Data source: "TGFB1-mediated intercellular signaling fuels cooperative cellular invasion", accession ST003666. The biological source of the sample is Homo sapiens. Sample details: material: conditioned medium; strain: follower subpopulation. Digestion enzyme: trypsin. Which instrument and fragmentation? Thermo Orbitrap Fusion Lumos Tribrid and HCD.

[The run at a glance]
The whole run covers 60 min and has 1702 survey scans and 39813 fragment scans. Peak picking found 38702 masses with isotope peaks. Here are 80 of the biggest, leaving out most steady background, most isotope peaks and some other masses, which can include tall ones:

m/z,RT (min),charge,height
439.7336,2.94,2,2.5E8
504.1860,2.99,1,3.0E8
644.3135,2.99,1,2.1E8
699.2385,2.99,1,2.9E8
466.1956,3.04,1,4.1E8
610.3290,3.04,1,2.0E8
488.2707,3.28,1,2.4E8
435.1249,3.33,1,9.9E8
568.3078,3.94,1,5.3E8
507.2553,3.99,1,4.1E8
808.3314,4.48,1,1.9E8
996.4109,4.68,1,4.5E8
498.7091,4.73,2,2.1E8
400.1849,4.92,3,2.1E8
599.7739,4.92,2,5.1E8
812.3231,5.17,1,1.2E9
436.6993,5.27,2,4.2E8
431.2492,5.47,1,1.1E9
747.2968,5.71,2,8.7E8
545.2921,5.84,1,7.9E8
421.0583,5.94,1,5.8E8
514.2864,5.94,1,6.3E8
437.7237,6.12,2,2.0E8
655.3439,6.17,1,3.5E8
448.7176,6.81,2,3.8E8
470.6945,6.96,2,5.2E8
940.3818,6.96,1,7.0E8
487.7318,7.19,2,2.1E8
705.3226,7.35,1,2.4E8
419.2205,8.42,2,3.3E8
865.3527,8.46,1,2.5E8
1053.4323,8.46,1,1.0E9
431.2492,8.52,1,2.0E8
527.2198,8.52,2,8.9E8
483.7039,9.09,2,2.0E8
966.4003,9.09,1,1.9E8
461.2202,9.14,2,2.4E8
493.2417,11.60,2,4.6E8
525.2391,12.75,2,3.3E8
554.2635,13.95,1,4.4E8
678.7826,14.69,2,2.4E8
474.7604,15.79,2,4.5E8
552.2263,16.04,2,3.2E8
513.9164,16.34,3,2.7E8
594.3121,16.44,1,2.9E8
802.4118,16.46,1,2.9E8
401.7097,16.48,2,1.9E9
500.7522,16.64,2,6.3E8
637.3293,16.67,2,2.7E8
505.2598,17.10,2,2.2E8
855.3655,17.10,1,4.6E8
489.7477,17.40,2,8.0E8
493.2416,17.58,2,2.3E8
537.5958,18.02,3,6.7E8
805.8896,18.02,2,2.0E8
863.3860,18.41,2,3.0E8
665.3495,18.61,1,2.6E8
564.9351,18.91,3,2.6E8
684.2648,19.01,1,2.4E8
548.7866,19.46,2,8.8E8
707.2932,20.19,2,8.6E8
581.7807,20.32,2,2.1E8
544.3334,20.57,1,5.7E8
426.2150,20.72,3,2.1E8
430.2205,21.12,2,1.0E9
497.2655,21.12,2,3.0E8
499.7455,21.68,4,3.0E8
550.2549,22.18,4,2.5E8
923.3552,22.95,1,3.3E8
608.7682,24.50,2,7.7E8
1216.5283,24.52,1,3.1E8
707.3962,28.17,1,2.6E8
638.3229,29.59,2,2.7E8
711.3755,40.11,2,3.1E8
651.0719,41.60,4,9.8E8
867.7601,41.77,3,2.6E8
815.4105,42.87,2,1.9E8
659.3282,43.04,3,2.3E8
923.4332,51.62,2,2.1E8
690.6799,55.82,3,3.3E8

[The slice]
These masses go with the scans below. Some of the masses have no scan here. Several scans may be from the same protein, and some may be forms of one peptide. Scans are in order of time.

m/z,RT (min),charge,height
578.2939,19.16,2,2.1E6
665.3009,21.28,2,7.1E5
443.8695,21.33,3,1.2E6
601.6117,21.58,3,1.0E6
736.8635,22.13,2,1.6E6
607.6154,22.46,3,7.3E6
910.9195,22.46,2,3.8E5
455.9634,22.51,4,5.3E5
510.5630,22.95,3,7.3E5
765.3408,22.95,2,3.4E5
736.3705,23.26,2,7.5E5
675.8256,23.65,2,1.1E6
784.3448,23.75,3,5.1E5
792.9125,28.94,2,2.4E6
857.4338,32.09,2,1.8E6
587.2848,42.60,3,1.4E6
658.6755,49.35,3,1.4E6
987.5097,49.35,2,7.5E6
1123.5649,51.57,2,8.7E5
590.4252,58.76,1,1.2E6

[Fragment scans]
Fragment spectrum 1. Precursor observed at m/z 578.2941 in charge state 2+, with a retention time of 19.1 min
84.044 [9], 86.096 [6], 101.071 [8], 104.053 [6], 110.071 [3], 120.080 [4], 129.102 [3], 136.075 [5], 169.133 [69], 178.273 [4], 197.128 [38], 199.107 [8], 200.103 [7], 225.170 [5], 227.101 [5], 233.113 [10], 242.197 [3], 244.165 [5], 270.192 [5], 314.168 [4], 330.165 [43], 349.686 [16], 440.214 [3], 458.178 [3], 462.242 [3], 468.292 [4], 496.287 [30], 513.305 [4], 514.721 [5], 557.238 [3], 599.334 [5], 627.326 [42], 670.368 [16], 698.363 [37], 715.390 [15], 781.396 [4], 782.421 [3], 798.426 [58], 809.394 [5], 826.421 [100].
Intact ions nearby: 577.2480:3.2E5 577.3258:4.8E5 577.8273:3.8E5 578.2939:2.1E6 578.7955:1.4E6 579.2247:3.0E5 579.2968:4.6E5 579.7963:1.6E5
Possible sequences:
1. RLPEMAQPVD, probability 0.99
From: Angiopoietin-related protein 4 (ANGPTL4, Q9BY76)
What each peak is: 84.04 -> immonium E-H2O, 86.10 -> immonium L/I, 101.07 -> immonium Q, 104.05 -> immonium M, 169.13 -> internal PV-CO, 197.13 -> internal PV, 199.11 -> internal PE-CO, 200.10 -> internal AQ, 227.10 -> internal PE, 233.11 -> y_2+, 242.20 -> a_2+, 270.19 -> b_2+, 314.17 -> b_5++, 330.17 -> y_3+, 349.69 -> b_6++, 440.21 -> y_4-H2O+, 462.24 -> b_8++, 468.29 -> a_4+, 496.29 -> b_4+, 557.24 -> internal PEMAQ, 599.33 -> a_5+, 627.33 -> b_5+, 670.37 -> a_6+, 698.36 -> b_6+, 798.43 -> a_7+, 809.39 -> b_7-NH3+, 826.42 -> b_7+

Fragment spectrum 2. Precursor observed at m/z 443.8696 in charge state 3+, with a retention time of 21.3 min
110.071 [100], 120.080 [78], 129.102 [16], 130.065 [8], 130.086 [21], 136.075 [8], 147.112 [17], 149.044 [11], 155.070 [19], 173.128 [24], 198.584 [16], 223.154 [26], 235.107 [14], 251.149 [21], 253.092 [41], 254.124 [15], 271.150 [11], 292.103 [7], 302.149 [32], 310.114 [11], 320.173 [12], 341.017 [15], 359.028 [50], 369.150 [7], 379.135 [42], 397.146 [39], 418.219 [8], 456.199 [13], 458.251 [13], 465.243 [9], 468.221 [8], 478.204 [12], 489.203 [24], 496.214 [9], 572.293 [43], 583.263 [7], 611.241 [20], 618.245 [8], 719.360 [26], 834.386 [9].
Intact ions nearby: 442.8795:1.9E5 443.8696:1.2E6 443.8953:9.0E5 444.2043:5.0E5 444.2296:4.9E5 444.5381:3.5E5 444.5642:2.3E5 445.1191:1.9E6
Possible sequences:
1. HDGSVDFNRPW, probability 0.99
From: Angiopoietin-related protein 4 (ANGPTL4, Q9BY76)
What each peak is: 110.07 -> immonium H, 120.08 -> immonium F, 253.09 -> b_2+, 271.15 -> internal NR, 292.10 -> b_3-H2O+, 302.15 -> y_2+, 310.11 -> b_3+, 369.15 -> a_4+, 379.14 -> b_4-H2O+, 397.15 -> b_4+, 418.22 -> internal FNR, 458.25 -> y_3+, 468.22 -> a_5+, 478.20 -> b_5-H2O+, 496.21 -> b_5+, 572.29 -> y_4+, 611.24 -> b_6+, 719.36 -> y_5+, 834.39 -> y_6+

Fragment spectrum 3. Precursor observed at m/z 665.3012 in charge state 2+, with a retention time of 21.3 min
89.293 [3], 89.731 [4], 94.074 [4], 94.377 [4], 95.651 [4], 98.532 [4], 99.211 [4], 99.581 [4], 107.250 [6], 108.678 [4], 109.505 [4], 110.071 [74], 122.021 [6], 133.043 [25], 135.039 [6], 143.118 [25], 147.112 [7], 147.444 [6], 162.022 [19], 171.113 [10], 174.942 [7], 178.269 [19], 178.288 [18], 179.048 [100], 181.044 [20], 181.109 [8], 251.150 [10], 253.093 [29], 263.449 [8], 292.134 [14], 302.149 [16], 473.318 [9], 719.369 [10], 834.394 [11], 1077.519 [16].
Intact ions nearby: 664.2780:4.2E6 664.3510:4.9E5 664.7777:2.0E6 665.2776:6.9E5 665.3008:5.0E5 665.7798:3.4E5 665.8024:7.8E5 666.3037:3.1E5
The same neutral mass as scan 2, at another charge and at about the same time. Recurring here: scan 2's b_2+, y_2+, y_5+ and y_6+.
Possible sequences:
1. HDGSVDFNRPW, probability 0.80
From: Angiopoietin-related protein 4 (ANGPTL4, Q9BY76), if the peptide is right
What each peak is: 110.07 -> immonium H, 253.09 -> b_2+, 302.15 -> y_2+, 719.37 -> y_5+, 834.39 -> y_6+, 1077.52 -> y_9+

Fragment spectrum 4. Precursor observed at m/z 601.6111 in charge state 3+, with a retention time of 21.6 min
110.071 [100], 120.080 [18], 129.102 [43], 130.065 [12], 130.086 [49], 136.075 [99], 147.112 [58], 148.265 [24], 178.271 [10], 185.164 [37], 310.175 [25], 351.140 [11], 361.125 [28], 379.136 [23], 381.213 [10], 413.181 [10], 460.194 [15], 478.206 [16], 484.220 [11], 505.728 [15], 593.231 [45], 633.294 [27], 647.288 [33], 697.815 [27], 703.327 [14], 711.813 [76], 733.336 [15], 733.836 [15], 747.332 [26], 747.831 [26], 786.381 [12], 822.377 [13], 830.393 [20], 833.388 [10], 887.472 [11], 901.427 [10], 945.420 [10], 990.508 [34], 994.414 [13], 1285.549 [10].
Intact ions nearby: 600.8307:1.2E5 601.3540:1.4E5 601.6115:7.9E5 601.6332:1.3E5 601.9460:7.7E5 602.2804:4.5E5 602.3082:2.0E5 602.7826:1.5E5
Possible sequences:
1. HD[Dehydrated]GSVDFNRPWEAYK, probability 0.75
2. HDGS[Dehydrated]VDFNRPWEAYK, probability 0.10
The fragments leave the site open.
From: Angiopoietin-related protein 4 (ANGPTL4, Q9BY76)
What each peak is for the leading candidate: 110.07 -> immonium H, 120.08 -> immonium F, 129.10 -> y_1-H2O+, 130.09 -> y_1-NH3+, 136.08 -> immonium Y, 147.11 -> y_1+, 310.18 -> y_2+, 351.14 -> a_4+, 361.13 -> b_4-H2O+, 379.14 -> b_4+, 381.21 -> y_3+, 413.18 -> internal PWE, 460.19 -> b_5-H2O+, 478.21 -> b_5+, 484.22 -> internal PWEA, 505.73 -> b_9++, 593.23 -> b_6+, 647.29 -> b_11++, 711.81 -> b_12++, 747.33 -> b_13++, 747.83 -> b_13++ 13C, 833.39 -> y_14++

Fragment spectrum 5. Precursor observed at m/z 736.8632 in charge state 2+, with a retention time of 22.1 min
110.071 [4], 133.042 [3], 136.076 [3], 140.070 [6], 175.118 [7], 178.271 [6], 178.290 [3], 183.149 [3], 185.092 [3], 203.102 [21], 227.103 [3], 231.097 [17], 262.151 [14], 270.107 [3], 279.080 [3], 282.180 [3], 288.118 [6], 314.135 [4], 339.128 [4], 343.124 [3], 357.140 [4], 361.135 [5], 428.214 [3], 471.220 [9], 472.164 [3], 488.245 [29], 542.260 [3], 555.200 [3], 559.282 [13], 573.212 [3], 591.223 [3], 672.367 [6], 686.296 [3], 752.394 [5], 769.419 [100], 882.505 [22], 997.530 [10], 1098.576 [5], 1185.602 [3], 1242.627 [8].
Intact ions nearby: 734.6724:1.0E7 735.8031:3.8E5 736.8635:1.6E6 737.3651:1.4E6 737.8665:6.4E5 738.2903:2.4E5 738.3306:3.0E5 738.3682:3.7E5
Possible sequences:
1. TEGSTDLPLAPESR, probability 0.99
From: Angiopoietin-related protein 4 (ANGPTL4, Q9BY76)
What each peak is: 175.12 -> y_1+, 203.10 -> a_2+, 227.10 -> internal PE, 231.10 -> b_2+, 262.15 -> y_2+, 270.11 -> b_3-H2O+, 282.18 -> internal PLA, 288.12 -> b_3+, 314.14 -> internal PES, 357.14 -> b_4-H2O+, 361.14 -> internal GSTD, 471.22 -> y_4-NH3+, 488.25 -> y_4+, 542.26 -> y_5-NH3+, 559.28 -> y_5+, 573.21 -> b_6-H2O+, 591.22 -> b_6+, 672.37 -> y_6+, 686.30 -> b_7-H2O+, 752.39 -> y_7-NH3+, 769.42 -> y_7+, 882.51 -> y_8+, 997.53 -> y_9+, 1098.58 -> y_10+, 1185.60 -> y_11+, 1242.63 -> y_12+

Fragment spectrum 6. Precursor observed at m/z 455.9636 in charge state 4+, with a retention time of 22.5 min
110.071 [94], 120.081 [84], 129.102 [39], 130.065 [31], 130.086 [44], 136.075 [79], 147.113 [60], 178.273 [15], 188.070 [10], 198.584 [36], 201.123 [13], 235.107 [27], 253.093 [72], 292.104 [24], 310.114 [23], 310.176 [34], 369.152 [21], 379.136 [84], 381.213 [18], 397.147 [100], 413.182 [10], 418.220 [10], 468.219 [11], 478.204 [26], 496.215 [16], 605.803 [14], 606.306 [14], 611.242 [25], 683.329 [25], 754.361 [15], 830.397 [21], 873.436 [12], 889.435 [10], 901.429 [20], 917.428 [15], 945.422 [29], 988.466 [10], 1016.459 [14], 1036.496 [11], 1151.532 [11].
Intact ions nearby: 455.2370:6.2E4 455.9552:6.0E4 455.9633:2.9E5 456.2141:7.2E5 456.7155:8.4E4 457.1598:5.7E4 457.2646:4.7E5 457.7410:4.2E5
Compared with scan 2, the neutral mass is about 491.24 Da heavier. The peaks in common include that scan's b_2+, b_3+, b_4+, b_5+ and b_6+.
Possible sequences:
1. HDGSVDFNRPWEAYK, probability 0.99
From: Angiopoietin-related protein 4 (ANGPTL4, Q9BY76)
What each peak is: 110.07 -> immonium H, 120.08 -> immonium F, 129.10 -> y_1-H2O+, 130.09 -> y_1-NH3+, 136.08 -> immonium Y, 147.11 -> y_1+, 235.11 -> internal AY, 253.09 -> b_2+, 292.10 -> b_3-H2O+, 310.11 -> b_3+, 310.18 -> y_2+, 369.15 -> a_4+, 379.14 -> b_4-H2O+, 381.21 -> y_3+, 397.15 -> b_4+, 413.18 -> internal PWE, 418.22 -> internal FNR, 468.22 -> a_5+, 478.20 -> b_5-H2O+, 496.22 -> b_5+, 605.80 -> y_9++, 606.31 -> y_9++ 13C, 611.24 -> b_6+

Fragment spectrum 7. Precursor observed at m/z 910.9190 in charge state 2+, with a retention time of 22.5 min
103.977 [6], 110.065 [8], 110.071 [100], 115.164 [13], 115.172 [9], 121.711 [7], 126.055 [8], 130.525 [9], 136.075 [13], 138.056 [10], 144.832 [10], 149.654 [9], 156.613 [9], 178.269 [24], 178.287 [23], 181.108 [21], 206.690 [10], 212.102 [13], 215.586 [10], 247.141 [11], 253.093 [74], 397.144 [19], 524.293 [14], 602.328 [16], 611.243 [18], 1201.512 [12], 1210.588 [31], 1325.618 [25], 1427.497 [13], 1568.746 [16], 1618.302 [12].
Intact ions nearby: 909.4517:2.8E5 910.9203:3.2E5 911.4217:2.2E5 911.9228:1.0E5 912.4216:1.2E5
Same neutral mass as scan 6, in a different charge state and at about the same time. Recurring here: scan 6's b_2+, b_4+ and b_6+.
Possible sequences:
1. HDGSVDFNRPWEAYK, probability 0.90
From: Angiopoietin-related protein 4 (ANGPTL4, Q9BY76)
What each peak is: 110.07 -> immonium H, 136.08 -> immonium Y, 253.09 -> b_2+, 397.14 -> b_4+, 611.24 -> b_6+, 1210.59 -> y_9+, 1325.62 -> y_10+, 1568.75 -> y_13+

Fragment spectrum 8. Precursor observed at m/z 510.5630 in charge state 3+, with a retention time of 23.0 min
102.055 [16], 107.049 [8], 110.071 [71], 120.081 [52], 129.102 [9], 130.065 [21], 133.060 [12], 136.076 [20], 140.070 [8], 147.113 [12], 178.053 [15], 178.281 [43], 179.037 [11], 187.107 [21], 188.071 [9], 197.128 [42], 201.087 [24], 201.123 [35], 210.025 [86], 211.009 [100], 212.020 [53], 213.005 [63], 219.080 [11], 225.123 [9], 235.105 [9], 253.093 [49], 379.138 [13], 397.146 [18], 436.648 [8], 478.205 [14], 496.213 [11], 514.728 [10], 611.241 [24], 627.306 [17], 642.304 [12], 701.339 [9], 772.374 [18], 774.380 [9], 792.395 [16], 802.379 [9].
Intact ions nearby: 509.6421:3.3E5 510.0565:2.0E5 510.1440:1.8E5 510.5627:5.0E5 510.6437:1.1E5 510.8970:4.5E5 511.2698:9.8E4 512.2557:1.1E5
Relative to scan 2, this peptide measures about 200.08 Da heavier. Shared peaks include scan 2's b_2+, b_4+, b_5+ and b_6+. Moved by the same mass: that scan's y_4+ to 772.37 (y_6+ here).
Possible sequences:
1. HDGSVDFNRPWEA, probability 0.99
From: Angiopoietin-related protein 4 (ANGPTL4, Q9BY76)
What each peak is: 102.06 -> immonium E, 110.07 -> immonium H, 120.08 -> immonium F, 201.09 -> y_2-H2O+, 253.09 -> b_2+, 379.14 -> b_4-H2O+, 397.15 -> b_4+, 478.21 -> b_5-H2O+, 496.21 -> b_5+, 514.73 -> b_9++, 611.24 -> b_6+, 772.37 -> y_6+

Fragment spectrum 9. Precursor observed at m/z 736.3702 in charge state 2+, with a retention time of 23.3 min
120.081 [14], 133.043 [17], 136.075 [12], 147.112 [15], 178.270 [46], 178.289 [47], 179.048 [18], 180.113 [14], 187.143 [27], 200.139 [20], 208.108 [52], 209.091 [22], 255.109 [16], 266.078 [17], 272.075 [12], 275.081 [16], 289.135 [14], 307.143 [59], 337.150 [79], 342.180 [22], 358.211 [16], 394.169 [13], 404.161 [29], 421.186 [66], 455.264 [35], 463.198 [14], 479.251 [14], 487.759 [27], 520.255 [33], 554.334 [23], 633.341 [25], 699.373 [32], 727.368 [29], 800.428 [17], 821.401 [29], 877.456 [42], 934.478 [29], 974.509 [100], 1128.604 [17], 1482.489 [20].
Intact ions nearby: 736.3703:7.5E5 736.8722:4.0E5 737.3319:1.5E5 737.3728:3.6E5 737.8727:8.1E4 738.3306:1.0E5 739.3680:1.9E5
Possible sequences:
1. QPQGSPPFLVNC[Carbamidomethyl]K, probability 0.99
From: Angiopoietin-related protein 4 (ANGPTL4, Q9BY76)
What each peak is: 120.08 -> immonium F, 133.04 -> immonium C(cam), 147.11 -> y_1+, 208.11 -> b_2-H2O+, 209.09 -> b_2-NH3+, 275.08 -> internal NC[Carbamidomethyl], 289.14 -> y_2-H2O+, 307.14 -> y_2+, 337.15 -> b_3-NH3+, 342.18 -> internal PPF, 358.21 -> internal PFL, 394.17 -> b_4-NH3+, 404.16 -> y_3-NH3+, 421.19 -> y_3+, 455.26 -> internal PPFL, 479.25 -> y_8-NH3++, 487.76 -> y_8++, 520.26 -> y_4+, 554.33 -> internal PPFLV, 633.34 -> y_5+, 727.37 -> parent-H2O++, 821.40 -> b_8-H2O+, 877.46 -> y_7+, 934.48 -> b_9-H2O+, 974.51 -> y_8+

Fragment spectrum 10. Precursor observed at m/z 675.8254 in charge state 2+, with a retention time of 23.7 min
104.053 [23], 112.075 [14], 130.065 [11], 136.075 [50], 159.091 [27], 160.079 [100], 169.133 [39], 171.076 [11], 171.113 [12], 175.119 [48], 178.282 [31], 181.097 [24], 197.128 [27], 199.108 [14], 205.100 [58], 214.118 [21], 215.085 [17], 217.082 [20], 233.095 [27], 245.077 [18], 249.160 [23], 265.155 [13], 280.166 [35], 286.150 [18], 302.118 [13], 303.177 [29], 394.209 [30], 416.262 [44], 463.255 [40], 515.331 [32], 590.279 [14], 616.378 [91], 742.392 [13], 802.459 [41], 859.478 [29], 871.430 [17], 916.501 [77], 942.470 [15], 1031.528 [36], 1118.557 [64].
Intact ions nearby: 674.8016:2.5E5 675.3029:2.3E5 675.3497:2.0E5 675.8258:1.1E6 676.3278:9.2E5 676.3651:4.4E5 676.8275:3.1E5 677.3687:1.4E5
Possible sequences:
1. MTSDGGWTVIQR, probability 0.99
From: Angiopoietin-related protein 4 (ANGPTL4, Q9BY76)
What each peak is: 104.05 -> immonium M, 159.09 -> immonium W, 175.12 -> y_1+, 205.10 -> a_2+, 215.09 -> b_2-H2O+, 233.10 -> b_2+, 286.15 -> y_2-NH3+, 302.12 -> b_3-H2O+, 303.18 -> y_2+, 416.26 -> y_3+, 515.33 -> y_4+, 616.38 -> y_5+, 802.46 -> y_6+, 859.48 -> y_7+, 916.50 -> y_8+, 1031.53 -> y_9+, 1118.56 -> y_10+

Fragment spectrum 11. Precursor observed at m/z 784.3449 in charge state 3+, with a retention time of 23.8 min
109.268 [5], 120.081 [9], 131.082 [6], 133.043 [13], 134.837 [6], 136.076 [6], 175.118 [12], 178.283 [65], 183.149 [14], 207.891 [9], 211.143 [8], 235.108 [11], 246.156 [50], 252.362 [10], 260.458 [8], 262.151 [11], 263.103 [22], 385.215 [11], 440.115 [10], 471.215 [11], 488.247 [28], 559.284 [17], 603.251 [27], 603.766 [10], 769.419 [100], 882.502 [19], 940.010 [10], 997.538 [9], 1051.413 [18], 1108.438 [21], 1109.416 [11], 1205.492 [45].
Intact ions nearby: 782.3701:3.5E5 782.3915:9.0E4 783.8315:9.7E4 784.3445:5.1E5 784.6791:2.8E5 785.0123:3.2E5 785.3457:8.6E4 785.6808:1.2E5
Relative to scan 5, the neutral mass is about 878.30 Da heavier. Recurring here: that scan's y_1+, y_2+, y_4+, y_5+, y_7+, y_8+ and y_9+.
Possible sequences:
1. SAC[Carbamidomethyl]GSAC[Carbamidomethyl]QGTEGSTDLPLAPESR, probability 0.90
From: Angiopoietin-related protein 4 (ANGPTL4, Q9BY76)
What each peak is: 131.08 -> a_2+, 133.04 -> immonium C(cam), 175.12 -> y_1+, 262.15 -> y_2+, 385.22 -> y_7++, 471.22 -> y_4-NH3+, 488.25 -> y_4+, 559.28 -> y_5+, 769.42 -> y_7+, 882.50 -> y_8+, 997.54 -> y_9+

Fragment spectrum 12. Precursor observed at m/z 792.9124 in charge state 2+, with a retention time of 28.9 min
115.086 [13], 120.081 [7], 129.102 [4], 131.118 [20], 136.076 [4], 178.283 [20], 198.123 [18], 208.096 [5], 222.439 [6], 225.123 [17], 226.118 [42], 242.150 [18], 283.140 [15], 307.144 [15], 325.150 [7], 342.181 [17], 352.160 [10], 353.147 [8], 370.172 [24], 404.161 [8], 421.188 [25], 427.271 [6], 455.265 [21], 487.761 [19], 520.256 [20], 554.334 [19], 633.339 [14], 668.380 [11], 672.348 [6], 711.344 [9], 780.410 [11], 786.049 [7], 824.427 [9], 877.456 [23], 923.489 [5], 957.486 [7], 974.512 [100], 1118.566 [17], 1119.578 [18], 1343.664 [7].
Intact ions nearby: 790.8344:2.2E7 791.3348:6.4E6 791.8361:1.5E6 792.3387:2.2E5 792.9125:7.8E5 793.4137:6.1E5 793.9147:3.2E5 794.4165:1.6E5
Against scan 9, this peptide measures about 113.08 Da heavier. Shared peaks include that scan's y_2+, y_3+, y_4+, y_5+, y_7+, y_8+ and y_8++.
Possible sequences:
1. IQPQGSPPFLVNC[Carbamidomethyl]K, probability 0.99
From: Angiopoietin-related protein 4 (ANGPTL4, Q9BY76)
What each peak is: 120.08 -> immonium F, 129.10 -> y_1-H2O+, 198.12 -> internal QP-CO, 225.12 -> b_2-NH3+, 226.12 -> internal QP, 242.15 -> b_2+, 283.14 -> internal PQG, 307.14 -> y_2+, 342.18 -> internal PPF, 370.17 -> internal PQGS, 404.16 -> y_3-NH3+, 421.19 -> y_3+, 455.27 -> internal PPFL, 487.76 -> y_8++, 520.26 -> y_4+, 554.33 -> internal PPFLV, 633.34 -> y_5+, 668.38 -> internal PPFLVN, 672.35 -> y_12++, 780.41 -> y_6+, 877.46 -> y_7+, 957.49 -> y_8-NH3+, 974.51 -> y_8+, 1118.57 -> y_10+, 1119.58 -> y_10+ 13C, 1343.66 -> y_12+

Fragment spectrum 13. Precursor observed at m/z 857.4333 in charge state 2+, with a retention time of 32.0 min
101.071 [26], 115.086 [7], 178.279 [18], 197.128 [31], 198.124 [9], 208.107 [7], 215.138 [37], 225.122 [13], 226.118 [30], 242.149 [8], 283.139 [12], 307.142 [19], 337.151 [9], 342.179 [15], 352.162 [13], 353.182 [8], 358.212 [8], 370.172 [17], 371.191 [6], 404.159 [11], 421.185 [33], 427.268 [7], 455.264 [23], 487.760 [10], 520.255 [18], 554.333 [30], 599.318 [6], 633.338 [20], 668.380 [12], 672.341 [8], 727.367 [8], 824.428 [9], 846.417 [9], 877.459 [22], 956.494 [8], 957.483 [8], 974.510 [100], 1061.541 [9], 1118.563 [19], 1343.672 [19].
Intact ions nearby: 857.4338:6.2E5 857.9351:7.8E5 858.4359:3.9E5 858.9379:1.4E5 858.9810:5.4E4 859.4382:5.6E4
Compared with scan 12, this peptide measures about 129.04 Da heavier. Shared peaks include that scan's y_4+, y_5+, y_7+, y_8+, y_8++, y_10+, y_12+ and y_12++. Shifted by that mass: scan 12's b_2+ to 371.19 (b_3+ here).
Possible sequences:
1. EIQPQGSPPFLVNC[Carbamidomethyl]K, probability 0.99
From: Angiopoietin-related protein 4 (ANGPTL4, Q9BY76)
What each peak is: 101.07 -> immonium Q, 198.12 -> internal QP-CO, 215.14 -> a_2+, 225.12 -> b_2-H2O+, 226.12 -> internal QP, 242.15 -> internal IQ, 283.14 -> internal PQG, 307.14 -> y_2+, 342.18 -> internal PPF, 353.18 -> b_3-H2O+, 358.21 -> internal PFL, 370.17 -> internal PQGS, 371.19 -> b_3+, 404.16 -> y_3-NH3+, 421.19 -> y_3+, 455.26 -> internal PPFL, 487.76 -> y_8++, 520.26 -> y_4+, 554.33 -> internal PPFLV, 633.34 -> y_5+, 668.38 -> internal PPFLVN, 672.34 -> y_12++, 727.37 -> y_13-H2O++, 877.46 -> y_7+, 957.48 -> y_8-NH3+, 974.51 -> y_8+, 1061.54 -> y_9+, 1118.56 -> y_10+, 1343.67 -> y_12+

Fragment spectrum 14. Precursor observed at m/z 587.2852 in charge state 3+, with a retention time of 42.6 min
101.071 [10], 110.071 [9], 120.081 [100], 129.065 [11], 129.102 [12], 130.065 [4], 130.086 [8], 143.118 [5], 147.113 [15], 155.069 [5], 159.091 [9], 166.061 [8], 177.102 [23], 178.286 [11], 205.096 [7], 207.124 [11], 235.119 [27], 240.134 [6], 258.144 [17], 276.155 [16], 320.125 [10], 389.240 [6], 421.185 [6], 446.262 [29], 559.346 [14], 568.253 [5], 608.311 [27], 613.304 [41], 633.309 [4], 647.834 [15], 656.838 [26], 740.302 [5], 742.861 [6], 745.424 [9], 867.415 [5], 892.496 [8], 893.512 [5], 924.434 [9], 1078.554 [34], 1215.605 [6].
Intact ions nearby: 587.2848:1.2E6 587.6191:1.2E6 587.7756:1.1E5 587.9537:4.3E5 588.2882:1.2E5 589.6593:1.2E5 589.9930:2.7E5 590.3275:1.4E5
Possible sequences:
1. AGFGDPHGEFWLGLEK, probability 0.99
From: Angiopoietin-related protein 4 (ANGPTL4, Q9BY76)
What each peak is: 101.07 -> a_2+, 110.07 -> immonium H, 120.08 -> immonium F, 129.07 -> b_2+, 129.10 -> y_1-H2O+, 130.09 -> y_1-NH3+, 147.11 -> y_1+, 159.09 -> immonium W, 177.10 -> internal GF-CO, 205.10 -> internal GF, 207.12 -> internal PH-CO, 235.12 -> internal PH, 258.14 -> y_2-H2O+, 276.16 -> y_2+, 320.13 -> internal FGD, 389.24 -> y_3+, 421.19 -> internal PHGE, 446.26 -> y_4+, 559.35 -> y_5+, 568.25 -> internal PHGEF, 608.31 -> y_10++, 647.83 -> y_11-H2O++, 656.84 -> y_11++, 745.42 -> y_6+, 892.50 -> y_7+, 1078.55 -> y_9+, 1215.61 -> y_10+

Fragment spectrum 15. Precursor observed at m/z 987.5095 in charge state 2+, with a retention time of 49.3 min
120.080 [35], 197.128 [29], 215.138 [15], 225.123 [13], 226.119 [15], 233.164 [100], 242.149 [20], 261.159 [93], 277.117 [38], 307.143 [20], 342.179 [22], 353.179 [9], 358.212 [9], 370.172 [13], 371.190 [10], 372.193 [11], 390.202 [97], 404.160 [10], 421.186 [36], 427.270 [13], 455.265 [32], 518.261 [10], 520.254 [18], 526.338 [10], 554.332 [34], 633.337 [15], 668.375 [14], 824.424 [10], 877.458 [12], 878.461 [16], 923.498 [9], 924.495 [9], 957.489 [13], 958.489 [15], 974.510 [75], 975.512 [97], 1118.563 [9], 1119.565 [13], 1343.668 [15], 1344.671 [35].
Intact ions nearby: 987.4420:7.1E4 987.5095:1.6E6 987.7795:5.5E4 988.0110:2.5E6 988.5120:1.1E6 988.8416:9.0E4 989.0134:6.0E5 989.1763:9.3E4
Against scan 13, this peptide measures about 260.15 Da heavier. Shared peaks include that scan's y_2+, y_3+, y_4+, y_5+, y_7+, y_8+, y_10+ and y_12+.
Possible sequences:
1. LFEIQPQGSPPFLVNC[Carbamidomethyl]K, probability 0.99
From: Angiopoietin-related protein 4 (ANGPTL4, Q9BY76)
What each peak is: 120.08 -> immonium F, 226.12 -> internal QP, 233.16 -> a_2+, 242.15 -> internal IQ, 261.16 -> b_2+, 277.12 -> internal FE, 307.14 -> y_2+, 342.18 -> internal PPF, 353.18 -> internal EIQ-H2O, 358.21 -> internal PFL, 370.17 -> internal PQGS, 371.19 -> internal EIQ, 372.19 -> b_3-H2O+, 390.20 -> b_3+, 404.16 -> y_3-NH3+, 421.19 -> y_3+, 455.27 -> internal PPFL, 518.26 -> internal FEIQ, 520.25 -> y_4+, 554.33 -> internal PPFLV, 633.34 -> y_5+, 668.38 -> internal PPFLVN, 877.46 -> y_7+, 957.49 -> y_8-NH3+, 958.49 -> y_8-NH3+ 13C, 974.51 -> y_8+, 1118.56 -> y_10+, 1119.57 -> y_10+ 13C, 1343.67 -> y_12+

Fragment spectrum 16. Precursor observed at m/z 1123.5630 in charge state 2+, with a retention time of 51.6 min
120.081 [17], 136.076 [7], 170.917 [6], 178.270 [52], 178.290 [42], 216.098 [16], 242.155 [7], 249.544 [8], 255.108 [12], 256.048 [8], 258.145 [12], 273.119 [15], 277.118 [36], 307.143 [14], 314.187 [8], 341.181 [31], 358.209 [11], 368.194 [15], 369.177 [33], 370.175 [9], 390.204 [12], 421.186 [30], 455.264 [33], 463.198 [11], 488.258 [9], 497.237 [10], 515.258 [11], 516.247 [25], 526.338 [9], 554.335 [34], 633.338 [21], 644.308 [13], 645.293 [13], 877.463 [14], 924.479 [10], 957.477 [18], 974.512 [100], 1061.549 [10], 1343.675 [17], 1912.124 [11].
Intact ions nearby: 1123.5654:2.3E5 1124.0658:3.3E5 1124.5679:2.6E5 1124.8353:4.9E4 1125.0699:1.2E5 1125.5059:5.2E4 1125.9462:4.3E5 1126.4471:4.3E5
Against scan 15, the neutral mass is about 272.11 Da heavier. The peaks in common include that scan's y_2+, y_3+, y_5+, y_7+, y_8+ and y_12+.
Possible sequences:
1. QSGLFEIQPQGSPPFLVNC[Carbamidomethyl]K, probability 0.90
From: Angiopoietin-related protein 4 (ANGPTL4, Q9BY76)
What each peak is: 120.08 -> immonium F, 216.10 -> b_2+, 255.11 -> b_3-H2O+, 258.15 -> internal SGL, 273.12 -> b_3+, 277.12 -> internal FE, 307.14 -> y_2+, 368.19 -> b_4-H2O+, 369.18 -> b_4-NH3+, 370.18 -> internal PQGS, 390.20 -> internal LFE, 421.19 -> y_3+, 455.26 -> internal PPFL, 515.26 -> b_5-H2O+, 516.25 -> b_5-NH3+, 554.34 -> internal PPFLV, 633.34 -> y_5+, 644.31 -> b_6-H2O+, 645.29 -> b_6-NH3+, 877.46 -> y_7+, 974.51 -> y_8+, 1061.55 -> y_9+, 1343.68 -> y_12+

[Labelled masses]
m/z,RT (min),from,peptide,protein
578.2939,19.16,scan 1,RLPEMAQPVD,ANGPTL4
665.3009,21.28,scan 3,HDGSVDFNRPW (uncertain),"ANGPTL4, if the peptide is right"
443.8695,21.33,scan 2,HDGSVDFNRPW,ANGPTL4
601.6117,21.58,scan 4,HD[Dehydrated]GSVDFNRPWEAYK (site uncertain),ANGPTL4
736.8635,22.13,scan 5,TEGSTDLPLAPESR,ANGPTL4
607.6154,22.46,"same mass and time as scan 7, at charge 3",HDGSVDFNRPWEAYK,ANGPTL4
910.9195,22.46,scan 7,HDGSVDFNRPWEAYK,ANGPTL4
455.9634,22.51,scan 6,HDGSVDFNRPWEAYK,ANGPTL4
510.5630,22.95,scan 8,HDGSVDFNRPWEA,ANGPTL4
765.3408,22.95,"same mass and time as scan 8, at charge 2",HDGSVDFNRPWEA,ANGPTL4
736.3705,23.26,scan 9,QPQGSPPFLVNC[Carbamidomethyl]K,ANGPTL4
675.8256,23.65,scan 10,MTSDGGWTVIQR,ANGPTL4
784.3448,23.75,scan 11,SAC[Carbamidomethyl]GSAC[Carbamidomethyl]QGTEGSTDLPLAPESR,ANGPTL4
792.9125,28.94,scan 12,IQPQGSPPFLVNC[Carbamidomethyl]K,ANGPTL4
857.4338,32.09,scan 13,EIQPQGSPPFLVNC[Carbamidomethyl]K,ANGPTL4
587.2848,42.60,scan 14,AGFGDPHGEFWLGLEK,ANGPTL4
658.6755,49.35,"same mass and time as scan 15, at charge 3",LFEIQPQGSPPFLVNC[Carbamidomethyl]K,ANGPTL4
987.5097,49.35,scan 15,LFEIQPQGSPPFLVNC[Carbamidomethyl]K,ANGPTL4
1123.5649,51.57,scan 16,QSGLFEIQPQGSPPFLVNC[Carbamidomethyl]K,ANGPTL4
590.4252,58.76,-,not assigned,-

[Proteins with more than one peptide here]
- Scans 1, 2, 4, 5, 6, 7, 8, 9, 10, 11, 12, 13, 14, 15 and 16: 13 peptides of Angiopoietin-related protein 4 (ANGPTL4, Q9BY76). These scans cover residues 74-96, 164-173, 198-229 and 231-261 of its 406 residues. Scan 3 may belong here too.